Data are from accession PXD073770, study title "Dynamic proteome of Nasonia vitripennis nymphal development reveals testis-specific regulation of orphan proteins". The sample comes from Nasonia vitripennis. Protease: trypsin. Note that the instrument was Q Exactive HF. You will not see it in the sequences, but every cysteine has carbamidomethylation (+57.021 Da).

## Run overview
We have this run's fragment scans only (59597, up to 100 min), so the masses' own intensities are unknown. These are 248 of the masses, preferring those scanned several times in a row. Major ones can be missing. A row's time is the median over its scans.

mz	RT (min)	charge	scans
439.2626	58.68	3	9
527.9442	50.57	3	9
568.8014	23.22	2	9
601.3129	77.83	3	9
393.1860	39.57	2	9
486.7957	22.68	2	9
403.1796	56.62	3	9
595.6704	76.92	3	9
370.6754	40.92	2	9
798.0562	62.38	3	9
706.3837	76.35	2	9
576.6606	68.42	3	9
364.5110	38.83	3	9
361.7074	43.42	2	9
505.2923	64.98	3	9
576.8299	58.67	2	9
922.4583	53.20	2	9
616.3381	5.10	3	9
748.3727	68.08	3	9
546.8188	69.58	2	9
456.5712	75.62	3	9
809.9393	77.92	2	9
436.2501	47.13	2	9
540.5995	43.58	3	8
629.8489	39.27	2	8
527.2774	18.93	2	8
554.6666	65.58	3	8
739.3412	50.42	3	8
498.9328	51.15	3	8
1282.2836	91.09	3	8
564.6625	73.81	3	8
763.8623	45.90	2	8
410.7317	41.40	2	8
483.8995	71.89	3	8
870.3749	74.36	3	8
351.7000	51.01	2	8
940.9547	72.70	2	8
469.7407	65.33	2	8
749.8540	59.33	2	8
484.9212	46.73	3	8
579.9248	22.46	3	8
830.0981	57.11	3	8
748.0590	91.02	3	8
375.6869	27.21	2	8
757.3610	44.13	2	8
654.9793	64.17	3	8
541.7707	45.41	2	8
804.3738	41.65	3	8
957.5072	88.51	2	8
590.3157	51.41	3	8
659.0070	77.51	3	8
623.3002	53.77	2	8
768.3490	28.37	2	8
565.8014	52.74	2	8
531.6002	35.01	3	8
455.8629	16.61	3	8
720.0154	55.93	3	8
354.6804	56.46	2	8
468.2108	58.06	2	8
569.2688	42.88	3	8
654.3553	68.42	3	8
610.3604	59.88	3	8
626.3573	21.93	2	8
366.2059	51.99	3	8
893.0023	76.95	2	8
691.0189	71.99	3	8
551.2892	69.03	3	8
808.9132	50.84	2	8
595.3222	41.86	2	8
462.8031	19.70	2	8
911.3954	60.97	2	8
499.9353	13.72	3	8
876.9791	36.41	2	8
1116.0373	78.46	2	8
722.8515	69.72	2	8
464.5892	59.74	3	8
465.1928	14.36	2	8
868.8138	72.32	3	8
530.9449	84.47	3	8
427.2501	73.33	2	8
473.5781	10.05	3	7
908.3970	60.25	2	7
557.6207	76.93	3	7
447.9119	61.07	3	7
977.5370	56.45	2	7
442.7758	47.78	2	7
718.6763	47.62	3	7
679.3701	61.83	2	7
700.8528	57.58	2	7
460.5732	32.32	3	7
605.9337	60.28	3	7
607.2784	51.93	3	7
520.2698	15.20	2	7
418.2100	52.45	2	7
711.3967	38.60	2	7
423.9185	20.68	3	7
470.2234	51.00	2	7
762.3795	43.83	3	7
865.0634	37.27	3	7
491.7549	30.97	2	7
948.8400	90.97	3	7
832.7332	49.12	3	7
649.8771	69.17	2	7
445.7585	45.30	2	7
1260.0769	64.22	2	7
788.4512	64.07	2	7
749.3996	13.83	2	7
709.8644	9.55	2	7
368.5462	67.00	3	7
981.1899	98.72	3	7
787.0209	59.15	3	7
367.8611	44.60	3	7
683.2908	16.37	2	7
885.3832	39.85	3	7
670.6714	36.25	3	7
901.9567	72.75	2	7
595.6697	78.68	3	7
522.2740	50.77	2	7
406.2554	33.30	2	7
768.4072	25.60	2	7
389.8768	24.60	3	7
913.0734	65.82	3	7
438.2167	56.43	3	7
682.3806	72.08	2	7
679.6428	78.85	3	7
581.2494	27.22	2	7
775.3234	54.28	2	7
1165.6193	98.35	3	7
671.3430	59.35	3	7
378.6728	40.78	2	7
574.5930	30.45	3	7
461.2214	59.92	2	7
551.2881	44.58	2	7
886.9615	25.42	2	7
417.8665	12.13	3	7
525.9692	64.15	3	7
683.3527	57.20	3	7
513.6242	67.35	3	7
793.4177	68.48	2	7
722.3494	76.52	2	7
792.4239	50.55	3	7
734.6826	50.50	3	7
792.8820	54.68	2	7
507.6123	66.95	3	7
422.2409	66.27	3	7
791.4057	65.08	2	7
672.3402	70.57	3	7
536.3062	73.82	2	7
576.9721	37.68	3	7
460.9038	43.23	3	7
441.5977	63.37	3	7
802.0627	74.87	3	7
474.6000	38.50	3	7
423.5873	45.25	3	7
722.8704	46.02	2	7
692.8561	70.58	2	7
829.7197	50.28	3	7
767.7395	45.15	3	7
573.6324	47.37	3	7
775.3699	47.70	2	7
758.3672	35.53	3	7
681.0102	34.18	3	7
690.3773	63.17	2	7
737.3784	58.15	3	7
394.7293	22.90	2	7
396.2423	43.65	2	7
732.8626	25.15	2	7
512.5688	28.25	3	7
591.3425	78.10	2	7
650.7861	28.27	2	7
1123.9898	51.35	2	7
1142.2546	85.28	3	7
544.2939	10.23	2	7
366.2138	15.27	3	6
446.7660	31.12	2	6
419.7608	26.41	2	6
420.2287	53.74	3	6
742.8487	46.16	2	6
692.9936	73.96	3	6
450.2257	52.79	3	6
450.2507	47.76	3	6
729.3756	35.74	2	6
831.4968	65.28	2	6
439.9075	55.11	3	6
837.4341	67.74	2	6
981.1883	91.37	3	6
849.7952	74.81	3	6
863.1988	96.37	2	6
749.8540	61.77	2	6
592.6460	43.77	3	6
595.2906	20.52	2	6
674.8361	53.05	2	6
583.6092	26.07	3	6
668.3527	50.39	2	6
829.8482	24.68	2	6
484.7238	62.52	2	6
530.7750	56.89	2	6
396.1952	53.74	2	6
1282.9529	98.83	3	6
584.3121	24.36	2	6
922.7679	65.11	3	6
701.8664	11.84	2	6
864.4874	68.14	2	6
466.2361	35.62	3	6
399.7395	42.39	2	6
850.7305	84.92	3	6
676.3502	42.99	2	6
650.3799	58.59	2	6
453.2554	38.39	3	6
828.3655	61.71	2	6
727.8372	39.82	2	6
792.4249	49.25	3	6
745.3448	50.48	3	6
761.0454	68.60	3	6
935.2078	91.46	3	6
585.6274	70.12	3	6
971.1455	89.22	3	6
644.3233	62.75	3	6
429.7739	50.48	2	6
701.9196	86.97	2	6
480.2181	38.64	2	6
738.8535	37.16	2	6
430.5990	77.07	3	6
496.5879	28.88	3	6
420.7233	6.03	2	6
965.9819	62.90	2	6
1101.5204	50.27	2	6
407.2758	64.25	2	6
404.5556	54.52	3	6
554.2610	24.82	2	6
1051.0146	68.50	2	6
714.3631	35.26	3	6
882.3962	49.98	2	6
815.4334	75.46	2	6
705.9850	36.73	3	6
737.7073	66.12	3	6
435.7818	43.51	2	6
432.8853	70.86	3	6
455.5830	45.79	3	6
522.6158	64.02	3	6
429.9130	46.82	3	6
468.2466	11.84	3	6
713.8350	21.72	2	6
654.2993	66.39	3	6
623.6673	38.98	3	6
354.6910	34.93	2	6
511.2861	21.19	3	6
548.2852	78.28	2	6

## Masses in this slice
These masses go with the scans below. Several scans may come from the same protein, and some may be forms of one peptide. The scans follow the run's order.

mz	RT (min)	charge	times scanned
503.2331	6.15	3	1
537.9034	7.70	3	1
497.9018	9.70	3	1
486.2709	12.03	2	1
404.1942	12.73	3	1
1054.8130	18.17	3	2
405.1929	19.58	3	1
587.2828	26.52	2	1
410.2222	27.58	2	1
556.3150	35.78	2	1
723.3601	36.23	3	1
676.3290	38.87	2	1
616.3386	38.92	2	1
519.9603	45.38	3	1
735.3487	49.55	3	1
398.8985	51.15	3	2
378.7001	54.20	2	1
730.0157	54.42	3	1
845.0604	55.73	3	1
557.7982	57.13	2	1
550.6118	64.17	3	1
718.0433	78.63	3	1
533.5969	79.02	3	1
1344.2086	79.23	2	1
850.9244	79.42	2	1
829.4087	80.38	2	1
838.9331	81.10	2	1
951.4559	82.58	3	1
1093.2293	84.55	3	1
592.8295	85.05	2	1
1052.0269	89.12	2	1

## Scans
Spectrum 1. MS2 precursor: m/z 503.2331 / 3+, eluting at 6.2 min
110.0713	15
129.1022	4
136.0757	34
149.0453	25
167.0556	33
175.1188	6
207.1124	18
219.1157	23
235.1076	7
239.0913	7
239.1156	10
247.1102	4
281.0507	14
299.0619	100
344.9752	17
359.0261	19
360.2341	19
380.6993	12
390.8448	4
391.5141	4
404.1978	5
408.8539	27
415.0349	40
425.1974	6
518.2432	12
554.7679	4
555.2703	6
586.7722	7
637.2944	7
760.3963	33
Match: YATHYNM[+15.9949]NHGKR
Confidence in the match: highly likely
Next best: none found
Peak assignments:
136.0757  Imm-Y
360.2341  y3
207.1124  a2
110.0713  Imm-H
518.2432  y8++
235.1076  b2
637.2944  y10++
586.7722  y9++
175.1188  y1
425.1974  y10+++
391.5141  y9+++

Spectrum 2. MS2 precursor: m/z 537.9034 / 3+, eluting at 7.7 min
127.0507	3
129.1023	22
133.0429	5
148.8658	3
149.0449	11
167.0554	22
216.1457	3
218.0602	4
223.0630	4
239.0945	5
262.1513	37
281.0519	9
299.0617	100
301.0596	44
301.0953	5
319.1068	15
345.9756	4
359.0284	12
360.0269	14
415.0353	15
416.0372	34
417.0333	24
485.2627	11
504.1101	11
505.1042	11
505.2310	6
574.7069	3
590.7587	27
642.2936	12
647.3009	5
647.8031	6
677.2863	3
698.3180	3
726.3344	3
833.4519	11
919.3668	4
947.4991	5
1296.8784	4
Match: CGTLGENTHHQDSR
Confidence in the match: almost certain
Next best: none found
Peak assignments:
262.1513  y2
590.7587  y10++
319.1068  b3
642.2936  y5
647.8031  y11++ M+1
301.0953  b3-H2O
133.0429  a1
647.3009  y11++
218.0602  b2
726.3344  y13++

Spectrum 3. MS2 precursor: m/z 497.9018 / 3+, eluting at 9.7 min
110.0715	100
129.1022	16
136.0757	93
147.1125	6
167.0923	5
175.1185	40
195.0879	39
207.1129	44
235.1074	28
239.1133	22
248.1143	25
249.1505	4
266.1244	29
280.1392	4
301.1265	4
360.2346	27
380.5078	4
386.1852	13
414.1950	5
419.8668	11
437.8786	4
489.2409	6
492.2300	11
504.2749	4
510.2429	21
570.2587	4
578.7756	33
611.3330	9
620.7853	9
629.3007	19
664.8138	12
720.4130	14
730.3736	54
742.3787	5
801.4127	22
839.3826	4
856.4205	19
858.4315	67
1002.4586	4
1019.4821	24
Against scan 1, the neutral mass is about 15.99 Da lighter. Recurring here: scan 1's b2, y1 and y3. Shifted by that mass, divided by the ion's charge: scan 1's y8++ to 510.2429, y9++ to 578.7756, y9+++ to 386.1852, y10++ to 629.3007, y10+++ to 419.8668.
Match: YATHYNMNHGKR
Confidence in the match: almost certain
Next best: none found
Peak assignments:
110.0715  Imm-H
136.0757  Imm-Y
207.1129  a2
175.1185  y1
578.7756  y9++
235.1074  b2
360.2346  y3
1019.4821  y8
239.1133  internal-TH
510.2429  y8++
629.3007  y10++
856.4205  y7
386.1852  y9+++
664.8138  y11++
492.2300  p-NH3+++
419.8668  y10+++
620.7853  y10-NH3++
611.3330  y5
742.3787  y6
249.1505  y4++
301.1265  internal-HY
839.3826  y7-NH3
570.2587  y9-NH3++
1002.4586  y8-NH3
Likely co-fragmented peptide: HGAPEETVR, charge 2, m/z 498.25; its peaks: b2 195.0879, b3 266.1244, y4 504.2749, y6 730.3736, y7 801.4127, y8 858.4315

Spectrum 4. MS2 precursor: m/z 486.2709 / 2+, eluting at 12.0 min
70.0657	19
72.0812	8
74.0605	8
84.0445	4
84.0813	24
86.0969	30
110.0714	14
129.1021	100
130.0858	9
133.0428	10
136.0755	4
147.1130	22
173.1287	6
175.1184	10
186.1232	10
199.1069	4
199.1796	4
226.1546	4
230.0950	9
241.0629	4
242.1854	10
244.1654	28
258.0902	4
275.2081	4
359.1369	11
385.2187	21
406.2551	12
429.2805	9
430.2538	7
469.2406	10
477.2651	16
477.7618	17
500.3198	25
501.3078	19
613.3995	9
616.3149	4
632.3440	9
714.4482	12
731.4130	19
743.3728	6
Match: CPTLAGKPK
Confidence in the match: almost certain
Next best: none found
Peak assignments:
129.1021  y1-H2O
86.0969  Imm-L/I
244.1654  y2
500.3198  y5
84.0813  Imm-K-NH3
147.1130  y1
70.0657  Imm-P
477.7618  p-NH3++
477.2651  p-H2O++
406.2551  y8++
714.4482  y7
359.1369  b3
133.0428  a1
186.1232  internal-GK
429.2805  y4
130.0858  y1-NH3
613.3995  y6
230.0950  a2
74.0605  Imm-T
226.1546  y2-H2O
199.1069  internal-PT
258.0902  b2

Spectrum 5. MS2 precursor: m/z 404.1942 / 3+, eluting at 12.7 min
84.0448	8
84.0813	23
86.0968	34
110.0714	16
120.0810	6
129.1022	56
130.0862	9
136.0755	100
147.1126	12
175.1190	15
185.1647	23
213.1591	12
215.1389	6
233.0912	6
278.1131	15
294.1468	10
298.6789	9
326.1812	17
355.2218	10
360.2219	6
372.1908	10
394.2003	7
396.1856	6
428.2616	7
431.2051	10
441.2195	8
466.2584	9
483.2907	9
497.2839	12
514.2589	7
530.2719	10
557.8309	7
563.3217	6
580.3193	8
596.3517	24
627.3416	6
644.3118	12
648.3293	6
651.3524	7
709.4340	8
Match: ACDTLTDKER as its M+2 isotope
Confidence in the match: about even
Next best: none found
Peak assignments:
86.0968  Imm-L/I
84.0813  Imm-K-NH3
175.1190  y1
84.0448  Imm-E-H2O
648.3293  y5

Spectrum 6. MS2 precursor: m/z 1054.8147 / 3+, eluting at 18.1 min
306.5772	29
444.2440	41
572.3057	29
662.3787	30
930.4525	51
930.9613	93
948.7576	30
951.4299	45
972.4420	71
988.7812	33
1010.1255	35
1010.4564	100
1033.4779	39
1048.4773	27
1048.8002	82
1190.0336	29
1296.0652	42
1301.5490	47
Match: no peptide assigned

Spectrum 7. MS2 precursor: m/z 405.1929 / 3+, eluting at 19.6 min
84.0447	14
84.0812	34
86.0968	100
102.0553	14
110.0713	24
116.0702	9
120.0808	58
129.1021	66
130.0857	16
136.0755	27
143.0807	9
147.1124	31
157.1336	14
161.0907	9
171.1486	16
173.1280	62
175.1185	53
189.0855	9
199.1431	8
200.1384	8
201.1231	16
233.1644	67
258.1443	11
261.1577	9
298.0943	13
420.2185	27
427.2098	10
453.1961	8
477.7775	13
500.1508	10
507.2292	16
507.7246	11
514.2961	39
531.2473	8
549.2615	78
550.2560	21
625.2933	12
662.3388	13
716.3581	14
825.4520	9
Match: TVCHSDPLER
Confidence in the match: almost certain
Next best: none found
Peak assignments:
86.0968  Imm-L/I
173.1280  a2
175.1185  y1
514.2961  y4
110.0713  Imm-H
201.1231  b2
507.2292  y8++
84.0447  Imm-E-H2O
716.3581  y6
102.0553  Imm-E
500.1508  internal-CHSD
427.2098  y7++

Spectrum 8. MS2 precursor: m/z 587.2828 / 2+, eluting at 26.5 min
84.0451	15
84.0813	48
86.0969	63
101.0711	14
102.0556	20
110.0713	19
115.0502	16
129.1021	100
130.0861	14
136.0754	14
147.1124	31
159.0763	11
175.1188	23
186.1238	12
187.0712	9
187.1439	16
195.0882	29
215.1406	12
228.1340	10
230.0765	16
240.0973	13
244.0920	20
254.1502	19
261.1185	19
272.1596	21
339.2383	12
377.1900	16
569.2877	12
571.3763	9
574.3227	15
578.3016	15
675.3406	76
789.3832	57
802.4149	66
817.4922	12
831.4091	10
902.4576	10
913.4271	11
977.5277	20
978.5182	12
Match: GGEQPMGLQEK
Confidence in the match: almost certain
Next best: none found
Peak assignments:
129.1021  y1-H2O
802.4149  y7
86.0969  Imm-L/I
84.0813  Imm-K-NH3
147.1124  y1
102.0556  Imm-E
244.0920  b3
115.0502  b2
84.0451  Imm-E-H2O
574.3227  y5
101.0711  Imm-Q
130.0861  y1-NH3

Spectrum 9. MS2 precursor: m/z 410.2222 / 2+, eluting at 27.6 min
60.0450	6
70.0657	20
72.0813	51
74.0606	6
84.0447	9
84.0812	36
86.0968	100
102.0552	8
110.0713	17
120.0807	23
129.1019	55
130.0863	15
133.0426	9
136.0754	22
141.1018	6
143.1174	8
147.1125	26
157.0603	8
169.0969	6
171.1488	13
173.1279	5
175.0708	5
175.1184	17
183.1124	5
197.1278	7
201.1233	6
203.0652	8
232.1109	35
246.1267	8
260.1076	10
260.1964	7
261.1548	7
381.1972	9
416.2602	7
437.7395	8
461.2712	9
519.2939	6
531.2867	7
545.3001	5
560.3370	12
Match: CVVSLNK
Confidence in the match: highly likely
Next best: none found
Peak assignments:
86.0968  Imm-L/I
129.1019  y1-H2O
72.0813  Imm-V
84.0812  Imm-K-NH3
232.1109  a2
147.1125  y1
130.0863  y1-NH3
560.3370  y5
260.1076  b2
133.0426  a1
461.2712  y4
261.1548  y2
60.0450  Imm-S
201.1233  internal-SL
173.1279  internal-SL-CO
183.1124  internal-SL-H2O

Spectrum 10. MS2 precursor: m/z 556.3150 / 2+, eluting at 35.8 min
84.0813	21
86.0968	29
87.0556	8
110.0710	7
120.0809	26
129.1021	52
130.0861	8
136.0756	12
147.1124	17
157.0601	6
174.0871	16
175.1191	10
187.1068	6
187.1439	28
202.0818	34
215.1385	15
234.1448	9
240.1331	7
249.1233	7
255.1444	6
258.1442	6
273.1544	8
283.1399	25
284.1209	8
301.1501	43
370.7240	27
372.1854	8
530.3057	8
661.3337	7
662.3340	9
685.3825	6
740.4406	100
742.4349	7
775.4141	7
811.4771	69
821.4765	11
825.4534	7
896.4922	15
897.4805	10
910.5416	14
Match: NSVAPINQIR
Confidence in the match: almost certain
Next best: none found
Peak assignments:
740.4406  y6
811.4771  y7
301.1501  b3
202.0818  b2
86.0968  Imm-L/I
370.7240  y6++
283.1399  b3-H2O
174.0871  a2
910.5416  y8
175.1191  y1
530.3057  y4
273.1544  a3
87.0556  a1
284.1209  b3-NH3
372.1854  b4
240.1331  internal-SVA-H2O
258.1442  internal-SVA
187.1068  internal-SV

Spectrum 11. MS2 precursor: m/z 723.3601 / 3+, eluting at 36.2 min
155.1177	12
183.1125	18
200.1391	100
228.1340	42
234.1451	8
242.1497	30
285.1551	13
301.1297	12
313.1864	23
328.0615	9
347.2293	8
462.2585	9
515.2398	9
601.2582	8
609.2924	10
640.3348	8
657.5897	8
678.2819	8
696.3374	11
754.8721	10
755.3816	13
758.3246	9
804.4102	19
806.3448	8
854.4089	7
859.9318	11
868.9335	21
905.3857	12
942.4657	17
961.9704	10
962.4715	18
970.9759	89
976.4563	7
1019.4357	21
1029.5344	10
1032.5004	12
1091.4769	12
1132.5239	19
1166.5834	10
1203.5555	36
Match: NLGFEVNDLHNSTHKDISK
Confidence in the match: almost certain
Next best: none found
Peak assignments:
200.1391  a2
970.9759  y17++
228.1340  b2
868.9335  y15++
804.4102  y14++
962.4715  y17-NH3++
942.4657  y16++
285.1551  b3
859.9318  y15-H2O++
961.9704  y17-H2O++
1166.5834  y10
1029.5344  y9
754.8721  y13++
462.2585  y4
234.1451  y2
640.3348  y11++
347.2293  y3
Likely co-fragmented peptide: IQALNFQDCHAK, charge 2, m/z 722.85; its peaks: b2 242.1497, b3 313.1864, y4 515.2398, y6 758.3246, y8 1019.4357, y9 1132.5239, y10 1203.5555

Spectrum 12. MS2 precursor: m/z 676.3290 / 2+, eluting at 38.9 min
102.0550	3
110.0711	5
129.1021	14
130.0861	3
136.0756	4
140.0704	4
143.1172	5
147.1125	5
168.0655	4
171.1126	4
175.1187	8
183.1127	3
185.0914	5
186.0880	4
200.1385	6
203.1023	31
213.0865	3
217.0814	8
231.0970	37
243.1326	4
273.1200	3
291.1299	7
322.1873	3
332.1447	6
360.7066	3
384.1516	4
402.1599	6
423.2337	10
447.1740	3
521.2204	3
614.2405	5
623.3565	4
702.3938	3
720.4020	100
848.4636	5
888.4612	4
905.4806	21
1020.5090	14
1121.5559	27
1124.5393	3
Match: TETDGQPTVTFR
Confidence in the match: almost certain
Next best: none found
Peak assignments:
720.4020  y6
231.0970  b2
203.1023  a2
1121.5559  y10
905.4806  y8
1020.5090  y9
423.2337  y3
175.1187  y1
217.0814  internal-TD
402.1599  internal-TDGQ
332.1447  b3
614.2405  b6-H2O
848.4636  y7
888.4612  y8-NH3
186.0880  internal-GQ
623.3565  y5
322.1873  y2
213.0865  b2-H2O
447.1740  b4
102.0550  Imm-E
702.3938  y6-H2O
360.7066  y6++

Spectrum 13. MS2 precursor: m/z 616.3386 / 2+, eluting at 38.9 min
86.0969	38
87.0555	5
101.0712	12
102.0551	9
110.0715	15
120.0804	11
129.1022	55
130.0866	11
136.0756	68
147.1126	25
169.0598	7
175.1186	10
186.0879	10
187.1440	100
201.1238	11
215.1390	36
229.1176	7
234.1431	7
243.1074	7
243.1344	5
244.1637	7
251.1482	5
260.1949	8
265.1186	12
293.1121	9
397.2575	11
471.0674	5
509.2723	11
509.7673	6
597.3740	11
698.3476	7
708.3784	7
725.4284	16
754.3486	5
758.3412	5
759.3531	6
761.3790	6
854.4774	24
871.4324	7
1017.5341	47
Match: TLYEQSLHIK
Confidence in the match: almost certain
Next best: none found
Peak assignments:
187.1440  a2
136.0756  Imm-Y
129.1022  y1-H2O
1017.5341  y8
86.0969  Imm-L/I
215.1390  b2
147.1126  y1
854.4774  y7
725.4284  y6
110.0715  Imm-H
265.1186  internal-YE-CO
101.0712  Imm-Q
130.0866  y1-NH3
509.2723  y8++
597.3740  y5
201.1238  internal-SL
397.2575  y3
102.0551  Imm-E
293.1121  internal-YE
260.1949  y2
251.1482  internal-LH

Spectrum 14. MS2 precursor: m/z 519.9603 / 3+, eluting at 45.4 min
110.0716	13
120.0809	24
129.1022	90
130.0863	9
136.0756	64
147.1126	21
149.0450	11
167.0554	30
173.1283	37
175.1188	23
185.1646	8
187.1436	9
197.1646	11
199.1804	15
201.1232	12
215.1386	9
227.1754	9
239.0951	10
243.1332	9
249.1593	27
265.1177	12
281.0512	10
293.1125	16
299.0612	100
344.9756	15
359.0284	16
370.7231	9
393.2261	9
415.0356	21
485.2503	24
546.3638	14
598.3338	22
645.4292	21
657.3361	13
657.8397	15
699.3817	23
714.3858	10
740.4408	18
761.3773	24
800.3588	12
Match: LPAAGSGDMIVATVKK
Confidence in the match: highly likely
Next best: none found
Peak assignments:
129.1022  y1-H2O
645.4292  y6
147.1126  y1
546.3638  y5
800.3588  b9
714.3858  y15-NH3++
130.0863  y1-NH3

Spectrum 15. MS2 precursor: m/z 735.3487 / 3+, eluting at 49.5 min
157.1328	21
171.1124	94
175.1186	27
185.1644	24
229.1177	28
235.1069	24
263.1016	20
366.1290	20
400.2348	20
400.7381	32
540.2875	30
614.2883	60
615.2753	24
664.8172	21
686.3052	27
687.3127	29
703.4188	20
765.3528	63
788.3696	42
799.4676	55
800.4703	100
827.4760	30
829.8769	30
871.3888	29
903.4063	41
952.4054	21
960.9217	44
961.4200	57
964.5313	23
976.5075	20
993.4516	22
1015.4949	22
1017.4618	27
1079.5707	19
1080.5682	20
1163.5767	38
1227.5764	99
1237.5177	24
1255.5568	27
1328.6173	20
Match: VAIDFESNTPDNITM[+15.9949]HQQK
Confidence in the match: almost certain
Next best: none found
Peak assignments:
1227.5764  y10
171.1124  b2
765.3528  y13++
614.2883  y10++
961.4200  y16++ M+1
960.9217  y16++
788.3696  y6
903.4063  y15++
1163.5767  y10-CH4SO
829.8769  y14++
540.2875  y4
229.1177  internal-ID
1017.4618  y17++
235.1069  internal-DF-CO
1015.4949  y8
664.8172  y11++
952.4054  y16-NH3++
263.1016  internal-DF
1328.6173  y11

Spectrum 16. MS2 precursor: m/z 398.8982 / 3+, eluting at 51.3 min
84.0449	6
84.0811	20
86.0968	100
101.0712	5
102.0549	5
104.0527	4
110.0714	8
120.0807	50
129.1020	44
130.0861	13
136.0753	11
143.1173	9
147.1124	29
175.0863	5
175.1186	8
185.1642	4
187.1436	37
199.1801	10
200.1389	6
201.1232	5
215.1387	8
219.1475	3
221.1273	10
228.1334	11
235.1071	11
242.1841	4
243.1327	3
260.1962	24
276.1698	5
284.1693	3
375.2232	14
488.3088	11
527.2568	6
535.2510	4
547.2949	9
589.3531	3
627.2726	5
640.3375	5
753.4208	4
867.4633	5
Match: TIINLLNEHK
Confidence in the match: almost certain
Next best: none found
Peak assignments:
86.0968  Imm-L/I
129.1020  y1-H2O
187.1436  a2
147.1124  y1
84.0811  Imm-K-NH3
130.0861  y1-NH3
228.1334  internal-IN
215.1387  b2
110.0714  Imm-H
527.2568  y4
84.0449  Imm-E-H2O
200.1389  internal-IN-CO
640.3375  y5
867.4633  y7
102.0549  Imm-E
753.4208  y6
284.1693  y2

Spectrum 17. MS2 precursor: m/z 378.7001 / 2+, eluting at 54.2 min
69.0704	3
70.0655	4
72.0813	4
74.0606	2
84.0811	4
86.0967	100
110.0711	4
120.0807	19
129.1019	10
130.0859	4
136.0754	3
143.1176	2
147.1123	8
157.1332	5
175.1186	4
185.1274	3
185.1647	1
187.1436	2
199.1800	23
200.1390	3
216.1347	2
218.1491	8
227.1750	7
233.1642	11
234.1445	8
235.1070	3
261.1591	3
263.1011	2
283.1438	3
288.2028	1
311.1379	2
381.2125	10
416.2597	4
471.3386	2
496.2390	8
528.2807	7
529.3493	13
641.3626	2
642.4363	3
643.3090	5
Match: unidentified

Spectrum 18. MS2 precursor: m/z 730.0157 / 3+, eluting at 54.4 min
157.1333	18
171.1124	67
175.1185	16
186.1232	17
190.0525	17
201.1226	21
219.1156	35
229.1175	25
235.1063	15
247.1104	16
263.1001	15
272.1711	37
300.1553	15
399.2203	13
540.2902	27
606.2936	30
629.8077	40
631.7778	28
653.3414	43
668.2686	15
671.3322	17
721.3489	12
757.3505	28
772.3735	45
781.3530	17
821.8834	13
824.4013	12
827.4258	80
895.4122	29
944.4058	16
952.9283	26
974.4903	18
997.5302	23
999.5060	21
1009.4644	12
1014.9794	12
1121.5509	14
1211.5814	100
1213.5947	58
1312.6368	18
Compared with scan 15, the neutral mass is about 16.00 Da lighter. Recurring here: that scan's b2 and y4. Shifted by that mass, divided by the ion's charge: scan 15's y6 to 772.3735, y8 to 999.5060, y10 to 1211.5814, y10++ to 606.2936, y11 to 1312.6368.
Match: VAIDFESNTPDNITMHQQK
Confidence in the match: almost certain
Next best: none found
Peak assignments:
1211.5814  y10
171.1124  b2
772.3735  y6
606.2936  y10++
895.4122  y15++
757.3505  y13++
540.2902  y4
952.9283  y16++
229.1175  internal-ID
201.1226  internal-ID-CO
999.5060  y8
1312.6368  y11
671.3322  y5
944.4058  y16-NH3++
235.1063  internal-DF-CO
300.1553  internal-AID
263.1001  internal-DF
821.8834  y14++
399.2203  b4
1009.4644  y17++

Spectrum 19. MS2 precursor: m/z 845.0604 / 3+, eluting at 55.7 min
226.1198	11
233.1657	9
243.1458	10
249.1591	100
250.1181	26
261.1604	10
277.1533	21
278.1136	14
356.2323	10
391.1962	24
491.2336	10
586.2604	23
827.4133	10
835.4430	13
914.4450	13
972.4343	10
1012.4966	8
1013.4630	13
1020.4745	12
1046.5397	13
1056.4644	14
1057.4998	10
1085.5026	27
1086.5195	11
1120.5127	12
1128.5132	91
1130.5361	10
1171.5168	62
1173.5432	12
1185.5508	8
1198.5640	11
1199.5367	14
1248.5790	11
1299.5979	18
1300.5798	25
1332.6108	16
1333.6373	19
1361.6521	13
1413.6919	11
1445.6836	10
Match: YISENDRPLCLPCYQQNYAK as its M+1 isotope
Confidence in the match: highly likely
Next best: none found
Peak assignments:
249.1591  a2
1128.5132  y18++
1171.5168  y9
250.1181  internal-NY-CO
586.2604  y9++
277.1533  b2
278.1136  internal-NY
1361.6521  b11
914.4450  y7
1020.4745  y16++
1248.5790  b10

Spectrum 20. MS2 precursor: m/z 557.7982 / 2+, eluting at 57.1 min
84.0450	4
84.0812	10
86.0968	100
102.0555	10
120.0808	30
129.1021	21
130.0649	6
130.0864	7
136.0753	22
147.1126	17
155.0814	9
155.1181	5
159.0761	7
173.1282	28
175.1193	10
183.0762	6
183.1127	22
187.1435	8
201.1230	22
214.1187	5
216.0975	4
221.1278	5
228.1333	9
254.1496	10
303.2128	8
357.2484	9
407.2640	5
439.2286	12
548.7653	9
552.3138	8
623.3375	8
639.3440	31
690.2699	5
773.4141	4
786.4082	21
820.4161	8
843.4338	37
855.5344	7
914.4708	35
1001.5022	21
Match: LSAGFSIYTR
Confidence in the match: almost certain
Next best: none found
Peak assignments:
86.0968  Imm-L/I
843.4338  y7
914.4708  y8
639.3440  y5
120.0808  Imm-F
173.1282  a2
201.1230  b2
183.1127  b2-H2O
136.0753  Imm-Y
786.4082  y6
1001.5022  y9
439.2286  y3
175.1193  y1
254.1496  b3-H2O
552.3138  y4
159.0761  internal-SA
216.0975  internal-SAG

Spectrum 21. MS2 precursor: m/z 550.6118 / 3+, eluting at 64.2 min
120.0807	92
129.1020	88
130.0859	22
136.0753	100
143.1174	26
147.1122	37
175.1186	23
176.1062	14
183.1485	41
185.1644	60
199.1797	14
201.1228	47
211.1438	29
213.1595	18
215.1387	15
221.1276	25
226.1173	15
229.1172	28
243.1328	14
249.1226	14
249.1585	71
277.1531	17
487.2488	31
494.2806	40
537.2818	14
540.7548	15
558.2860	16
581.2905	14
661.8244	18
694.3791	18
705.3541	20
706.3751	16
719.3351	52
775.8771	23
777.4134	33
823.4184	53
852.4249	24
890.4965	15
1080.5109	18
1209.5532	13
Match: VLDLEGGDKGEWGFK
Confidence in the match: almost certain
Next best: none found
Peak assignments:
120.0807  Imm-F
129.1020  y1-H2O
185.1644  a2
719.3351  y13++
147.1122  y1
775.8771  y14++
130.0859  y1-NH3
213.1595  b2
1080.5109  y10
661.8244  y12++
277.1531  y2-NH3
540.7548  y10++
176.1062  y3++
537.2818  y4
1209.5532  y11

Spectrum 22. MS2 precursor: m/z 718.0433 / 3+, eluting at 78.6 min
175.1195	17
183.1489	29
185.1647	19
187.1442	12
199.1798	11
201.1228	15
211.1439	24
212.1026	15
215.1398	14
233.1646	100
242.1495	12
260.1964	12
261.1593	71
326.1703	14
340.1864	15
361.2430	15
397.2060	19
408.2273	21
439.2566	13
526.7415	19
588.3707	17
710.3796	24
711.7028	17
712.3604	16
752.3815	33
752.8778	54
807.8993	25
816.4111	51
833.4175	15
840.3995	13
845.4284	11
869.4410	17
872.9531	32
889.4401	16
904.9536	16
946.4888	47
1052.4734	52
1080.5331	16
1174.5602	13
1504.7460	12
Match: LFFIQACQGDRLDGGITLK
Confidence in the match: highly likely
Next best: none found
Peak assignments:
233.1646  a2
261.1593  b2
752.8778  y14++ M+1
816.4111  y15++
946.4888  y17++
752.3815  y14++
872.9531  y16++
807.8993  y15-NH3++
408.2273  b3
588.3707  y6
361.2430  y3
215.1398  internal-IT
187.1442  internal-IT-CO
260.1964  y2
242.1495  internal-IQ

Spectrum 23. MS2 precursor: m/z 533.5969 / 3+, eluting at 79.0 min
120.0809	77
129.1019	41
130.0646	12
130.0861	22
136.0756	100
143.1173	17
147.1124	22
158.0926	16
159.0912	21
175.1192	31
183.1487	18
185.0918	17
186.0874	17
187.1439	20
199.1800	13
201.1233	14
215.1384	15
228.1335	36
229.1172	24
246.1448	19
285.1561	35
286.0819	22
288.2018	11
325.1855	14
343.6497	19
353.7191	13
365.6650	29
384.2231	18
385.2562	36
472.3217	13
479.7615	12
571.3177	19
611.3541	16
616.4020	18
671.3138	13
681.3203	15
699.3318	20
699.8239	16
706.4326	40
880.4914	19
Match: unidentified

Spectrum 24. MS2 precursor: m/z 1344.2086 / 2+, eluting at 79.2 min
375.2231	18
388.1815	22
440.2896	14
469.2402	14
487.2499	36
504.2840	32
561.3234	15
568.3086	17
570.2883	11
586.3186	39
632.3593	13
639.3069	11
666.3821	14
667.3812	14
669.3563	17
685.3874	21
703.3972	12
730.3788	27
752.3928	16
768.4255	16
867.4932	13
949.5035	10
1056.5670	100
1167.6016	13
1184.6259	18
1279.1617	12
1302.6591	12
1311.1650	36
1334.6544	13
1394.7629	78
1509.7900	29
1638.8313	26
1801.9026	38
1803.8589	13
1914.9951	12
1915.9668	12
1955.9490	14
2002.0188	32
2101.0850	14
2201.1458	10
Match: no peptide assigned

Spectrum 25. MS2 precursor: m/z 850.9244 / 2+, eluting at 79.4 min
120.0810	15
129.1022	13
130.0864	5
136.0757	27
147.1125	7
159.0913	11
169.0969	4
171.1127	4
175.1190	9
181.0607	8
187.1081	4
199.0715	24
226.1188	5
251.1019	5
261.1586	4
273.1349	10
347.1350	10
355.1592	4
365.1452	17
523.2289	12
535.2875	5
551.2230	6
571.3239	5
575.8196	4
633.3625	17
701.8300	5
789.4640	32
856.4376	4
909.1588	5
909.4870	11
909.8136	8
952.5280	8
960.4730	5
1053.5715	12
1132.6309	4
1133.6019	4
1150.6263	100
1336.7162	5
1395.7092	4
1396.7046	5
Match: YSNWPTYPQLYIR
Confidence in the match: almost certain
Next best: none found
Peak assignments:
1150.6263  y9
789.4640  y6
136.0757  Imm-Y
365.1452  b3
523.2289  a4
1053.5715  y8
159.0913  Imm-W
347.1350  b3-H2O
175.1190  y1
952.5280  y7
551.2230  b4
251.1019  b2
226.1188  internal-PQ
1336.7162  y10
575.8196  y9++
1132.6309  y9-H2O
1133.6019  y9-NH3

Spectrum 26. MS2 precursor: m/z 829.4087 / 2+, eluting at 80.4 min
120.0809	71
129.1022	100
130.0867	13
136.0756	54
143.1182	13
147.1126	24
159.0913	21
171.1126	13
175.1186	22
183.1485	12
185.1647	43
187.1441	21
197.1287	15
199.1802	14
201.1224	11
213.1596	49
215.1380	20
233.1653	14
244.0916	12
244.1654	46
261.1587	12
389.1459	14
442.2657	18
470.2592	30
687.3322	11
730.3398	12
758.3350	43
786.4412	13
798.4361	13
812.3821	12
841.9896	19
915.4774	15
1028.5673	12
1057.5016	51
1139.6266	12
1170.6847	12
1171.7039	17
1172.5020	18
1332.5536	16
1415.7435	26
Match: LVICDPCIETYFK
Confidence in the match: highly likely
Next best: none found
Peak assignments:
129.1022  y1-H2O
120.0809  Imm-F
136.0756  Imm-Y
1057.5016  y8
213.1596  b2
185.1647  a2
147.1126  y1
1332.5536  y10
389.1459  internal-ICD
130.0867  y1-NH3
687.3322  y5

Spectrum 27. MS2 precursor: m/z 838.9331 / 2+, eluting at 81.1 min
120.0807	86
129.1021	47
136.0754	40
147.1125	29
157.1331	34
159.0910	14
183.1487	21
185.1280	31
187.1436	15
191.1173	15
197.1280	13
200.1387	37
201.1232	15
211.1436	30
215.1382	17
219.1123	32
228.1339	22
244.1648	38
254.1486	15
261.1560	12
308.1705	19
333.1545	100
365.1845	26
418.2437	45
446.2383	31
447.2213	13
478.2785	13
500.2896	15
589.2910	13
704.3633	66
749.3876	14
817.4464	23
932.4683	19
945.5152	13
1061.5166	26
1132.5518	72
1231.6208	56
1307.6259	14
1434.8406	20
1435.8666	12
Match: FANIVAEDLPEISMK
Confidence in the match: almost certain
Next best: none found
Peak assignments:
333.1545  b3
120.0807  Imm-F
1132.5518  y10
704.3633  y6
1231.6208  y11
129.1021  y1-H2O
418.2437  a4
200.1387  internal-NI-CO
219.1123  b2
446.2383  b4
211.1436  internal-LP
147.1125  y1
1061.5166  y9
365.1845  y3
817.4464  y7
228.1339  internal-NI
183.1487  internal-LP-CO
932.4683  y8
191.1173  a2
201.1232  internal-IS

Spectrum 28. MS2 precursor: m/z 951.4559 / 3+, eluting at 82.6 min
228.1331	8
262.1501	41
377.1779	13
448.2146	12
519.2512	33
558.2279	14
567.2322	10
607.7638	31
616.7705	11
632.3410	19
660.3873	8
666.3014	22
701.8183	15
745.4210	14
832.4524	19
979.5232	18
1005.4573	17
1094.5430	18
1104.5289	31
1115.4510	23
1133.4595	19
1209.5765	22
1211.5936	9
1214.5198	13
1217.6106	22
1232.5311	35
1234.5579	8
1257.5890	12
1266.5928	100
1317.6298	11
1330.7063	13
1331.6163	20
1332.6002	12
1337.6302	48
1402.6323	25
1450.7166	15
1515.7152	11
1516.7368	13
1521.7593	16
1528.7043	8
Match: HFSPYADNGGSVVALAGDDFSLIAADSR
Confidence in the match: almost certain
Next best: none found
Peak assignments:
1266.5928  y12
1337.6302  y13
262.1501  y2
1232.5311  b12
519.2512  y5
607.7638  b12-H2O++
1402.6323  b14
1115.4510  b11-H2O
666.3014  b13++
1209.5765  y11
1331.6163  b13
832.4524  y8
632.3410  y6
1133.4595  b11
979.5232  y9
1094.5430  y10
1521.7593  y15
701.8183  b14++
1450.7166  y14
558.2279  b11-H2O++
745.4210  y7
1214.5198  b12-H2O
377.1779  y3
448.2146  y4
1515.7152  b15
616.7705  b12++
567.2322  b11++

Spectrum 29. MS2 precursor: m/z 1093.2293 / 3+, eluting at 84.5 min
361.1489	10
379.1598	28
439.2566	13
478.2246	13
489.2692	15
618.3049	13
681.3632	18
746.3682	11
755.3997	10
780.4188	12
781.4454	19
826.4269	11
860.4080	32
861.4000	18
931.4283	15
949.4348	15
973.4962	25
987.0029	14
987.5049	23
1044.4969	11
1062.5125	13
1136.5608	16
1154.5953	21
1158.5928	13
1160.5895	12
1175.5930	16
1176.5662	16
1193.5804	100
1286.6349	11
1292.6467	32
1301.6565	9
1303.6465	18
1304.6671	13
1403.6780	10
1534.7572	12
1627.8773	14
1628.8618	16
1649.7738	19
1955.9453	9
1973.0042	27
Match: NTYVAGGSAGALLQPLLDNQVGYLNQENVEK as its M+2 isotope
Confidence in the match: almost certain
Next best: none found
Peak assignments:
1193.5804  y10
860.4080  y7
1292.6467  y11
379.1598  b3
1973.0042  y17
973.4962  y8
987.5049  y17++ M+1
1649.7738  y14
1303.6465  b14
1176.5662  y10-NH3
1175.5930  b13
1136.5608  y9
949.4348  b11
489.2692  y4
931.4283  b11-H2O
987.0029  y17++
1062.5125  b12
618.3049  y5
478.2246  b4
439.2566  internal-PLLD
1158.5928  b13-NH3
1534.7572  y13
746.3682  y6
1286.6349  b14-NH3
1044.4969  b12-H2O
361.1489  b3-H2O
1403.6780  y12-NH3
1955.9453  y17-NH3

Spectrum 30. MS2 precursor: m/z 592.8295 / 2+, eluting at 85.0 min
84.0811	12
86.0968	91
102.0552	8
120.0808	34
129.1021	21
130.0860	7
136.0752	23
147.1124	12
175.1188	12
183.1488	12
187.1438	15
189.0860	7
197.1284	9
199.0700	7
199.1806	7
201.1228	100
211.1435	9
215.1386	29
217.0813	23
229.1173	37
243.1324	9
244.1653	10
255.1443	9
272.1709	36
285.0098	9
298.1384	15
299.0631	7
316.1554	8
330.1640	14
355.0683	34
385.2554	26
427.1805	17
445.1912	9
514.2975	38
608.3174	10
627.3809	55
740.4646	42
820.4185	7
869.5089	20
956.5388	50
Match: DLSELLEIPR
Confidence in the match: almost certain
Next best: none found
Peak assignments:
201.1228  a2
86.0968  Imm-L/I
627.3809  y5
956.5388  y8
740.4646  y6
514.2975  y4
229.1173  b2
272.1709  y2
215.1386  internal-EL-CO
385.2554  y3
217.0813  internal-SE
869.5089  y7
427.1805  b4-H2O
298.1384  b3-H2O
330.1640  internal-LSE
175.1188  y1
183.1488  internal-IP-CO
243.1324  internal-EL
255.1443  y2-NH3
211.1435  internal-IP
445.1912  b4
102.0552  Imm-E
199.0700  internal-SE-H2O
189.0860  internal-SE-CO

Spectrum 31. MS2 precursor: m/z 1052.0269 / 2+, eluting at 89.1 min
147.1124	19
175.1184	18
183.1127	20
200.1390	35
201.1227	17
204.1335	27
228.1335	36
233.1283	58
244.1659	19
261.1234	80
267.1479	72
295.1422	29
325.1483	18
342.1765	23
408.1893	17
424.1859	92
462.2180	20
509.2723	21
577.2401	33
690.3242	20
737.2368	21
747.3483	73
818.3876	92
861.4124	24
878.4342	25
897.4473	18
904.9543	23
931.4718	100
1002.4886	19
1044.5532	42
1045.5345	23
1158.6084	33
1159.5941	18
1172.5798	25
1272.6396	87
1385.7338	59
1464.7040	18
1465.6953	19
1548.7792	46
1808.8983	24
Match: FFPYYINNILAGLDEEGK
Confidence in the match: almost certain
Next best: none found
Peak assignments:
931.4718  y9
818.3876  y8
424.1859  internal-PYY
1272.6396  y12
261.1234  internal-PY
747.3483  y7
267.1479  a2
1385.7338  y13
233.1283  internal-PY-CO
1548.7792  y14
1044.5532  y10
228.1335  internal-IN
200.1390  internal-IN-CO
577.2401  y5
1158.6084  y11
295.1422  b2
204.1335  y2
1172.5798  b9
1808.8983  y16
342.1765  internal-INN
904.9543  y16++
462.2180  y4
690.3242  y6
147.1124  y1
408.1893  internal-FPY

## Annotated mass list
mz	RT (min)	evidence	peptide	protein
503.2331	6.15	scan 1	YATHYNM[+15.9949]NHGKR	Caspase-1 (A0A7M7GET5)
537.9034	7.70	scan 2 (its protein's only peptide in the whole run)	CGTLGENTHHQDSR	ZP domain-containing protein (A0A7M7IZ44) (rests on one peptide)
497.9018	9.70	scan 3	YATHYNMNHGKR	Caspase-1 (A0A7M7GET5)
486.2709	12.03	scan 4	CPTLAGKPK	Caspase-1 (A0A7M7GET5)
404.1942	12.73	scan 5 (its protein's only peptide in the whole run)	ACDTLTDKER as its M+2 isotope (only a guess)	Testin (A0A7M7HA25), if the peptide is right (rests on one peptide)
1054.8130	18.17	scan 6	no label	-
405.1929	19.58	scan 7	TVCHSDPLER	Ecdysoneless (A0A7M7G4X1)
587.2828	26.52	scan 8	GGEQPMGLQEK	Ecdysoneless (A0A7M7G4X1)
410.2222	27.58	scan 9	CVVSLNK	ubiquitinyl hydrolase 1 (A0A7M7H1Q1)
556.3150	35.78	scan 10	NSVAPINQIR	Caspase-1 (A0A7M7GET5)
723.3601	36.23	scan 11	NLGFEVNDLHNSTHKDISK	Caspase-1 (A0A7M7GET5)
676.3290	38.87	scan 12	TETDGQPTVTFR	Caspase-1 (A0A7M7GET5)
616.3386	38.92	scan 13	TLYEQSLHIK	COP9 signalosome complex subunit 2 (A0A7M7GLA0)
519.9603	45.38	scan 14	LPAAGSGDMIVATVKK	Large ribosomal subunit protein uL14 (A0A7M7LJI9)
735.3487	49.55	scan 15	VAIDFESNTPDNITM[+15.9949]HQQK	Caspase-1 (A0A7M7GET5)
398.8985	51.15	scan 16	TIINLLNEHK	Thioredoxin domain-containing protein (A0A7M7G807)
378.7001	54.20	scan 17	no label	-
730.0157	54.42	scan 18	VAIDFESNTPDNITMHQQK	Caspase-1 (A0A7M7GET5)
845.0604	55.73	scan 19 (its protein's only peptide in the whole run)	YISENDRPLCLPCYQQNYAK as its M+1 isotope	Testin (A0A7M7HA25) (rests on one peptide)
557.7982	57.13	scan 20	LSAGFSIYTR	Proteasome subunit beta type-1 (A0A7M7GFD8)
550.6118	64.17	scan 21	VLDLEGGDKGEWGFK	COP9 signalosome complex subunit 2 (A0A7M7GLA0)
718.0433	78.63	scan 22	LFFIQACQGDRLDGGITLK	Caspase-1 (A0A7M7GET5)
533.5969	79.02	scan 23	no label	-
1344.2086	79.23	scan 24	no label	-
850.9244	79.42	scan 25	YSNWPTYPQLYIR	Thioredoxin domain-containing protein (A0A7M7G807)
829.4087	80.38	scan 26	LVICDPCIETYFK	ubiquitinyl hydrolase 1 (A0A7M7H1Q1)
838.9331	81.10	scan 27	FANIVAEDLPEISMK	Thioredoxin domain-containing protein (A0A7M7G807)
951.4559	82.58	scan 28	HFSPYADNGGSVVALAGDDFSLIAADSR	Proteasome subunit beta type-1 (A0A7M7GFD8)
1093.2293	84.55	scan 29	NTYVAGGSAGALLQPLLDNQVGYLNQENVEK as its M+2 isotope	Proteasome subunit beta type-1 (A0A7M7GFD8)
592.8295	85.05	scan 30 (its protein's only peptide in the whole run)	DLSELLEIPR	Testin (A0A7M7HA25) (rests on one peptide)
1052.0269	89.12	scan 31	FFPYYINNILAGLDEEGK	Proteasome subunit beta type-1 (A0A7M7GFD8)

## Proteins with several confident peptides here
- Scans 1, 3, 4, 10, 11, 12, 15, 18 and 22: 7 peptides of Caspase-1 (100115867, A0A7M7GET5). These scans cover residues 15-24, 31-42, 77-95, 145-172, 175-186 and 243-261 of its 284 residues.
- Scans 7 and 8: 2 peptides of Ecdysoneless (100113954, A0A7M7G4X1). These scans cover residues 240-249 and 453-463 of its 615 residues.
- Scans 9 and 26: 2 peptides of ubiquitinyl hydrolase 1 (A0A7M7H1Q1). These scans cover residues 577-583 and 705-717 of its 1022 residues.
- Scans 13 and 21: 2 peptides of COP9 signalosome complex subunit 2 (100120074, A0A7M7GLA0). These scans cover residues 57-71 and 217-226 of its 444 residues.
- Scans 16, 25 and 27: 3 peptides of Thioredoxin domain-containing protein (100123082, A0A7M7G807). These scans cover residues 55-69, 177-189 and 251-260 of its 321 residues.
- Scans 19 and 30: 2 peptides of Testin (100120273, A0A7M7HA25). These scans cover residues 777-786 and 826-845 of its 914 residues. Scan 5 may belong here too.
- Scans 20, 28, 29 and 31: 4 peptides of Proteasome subunit beta type-1 (100121041, A0A7M7GFD8). These scans cover residues 24-61, 124-141 and 156-186 of its 236 residues.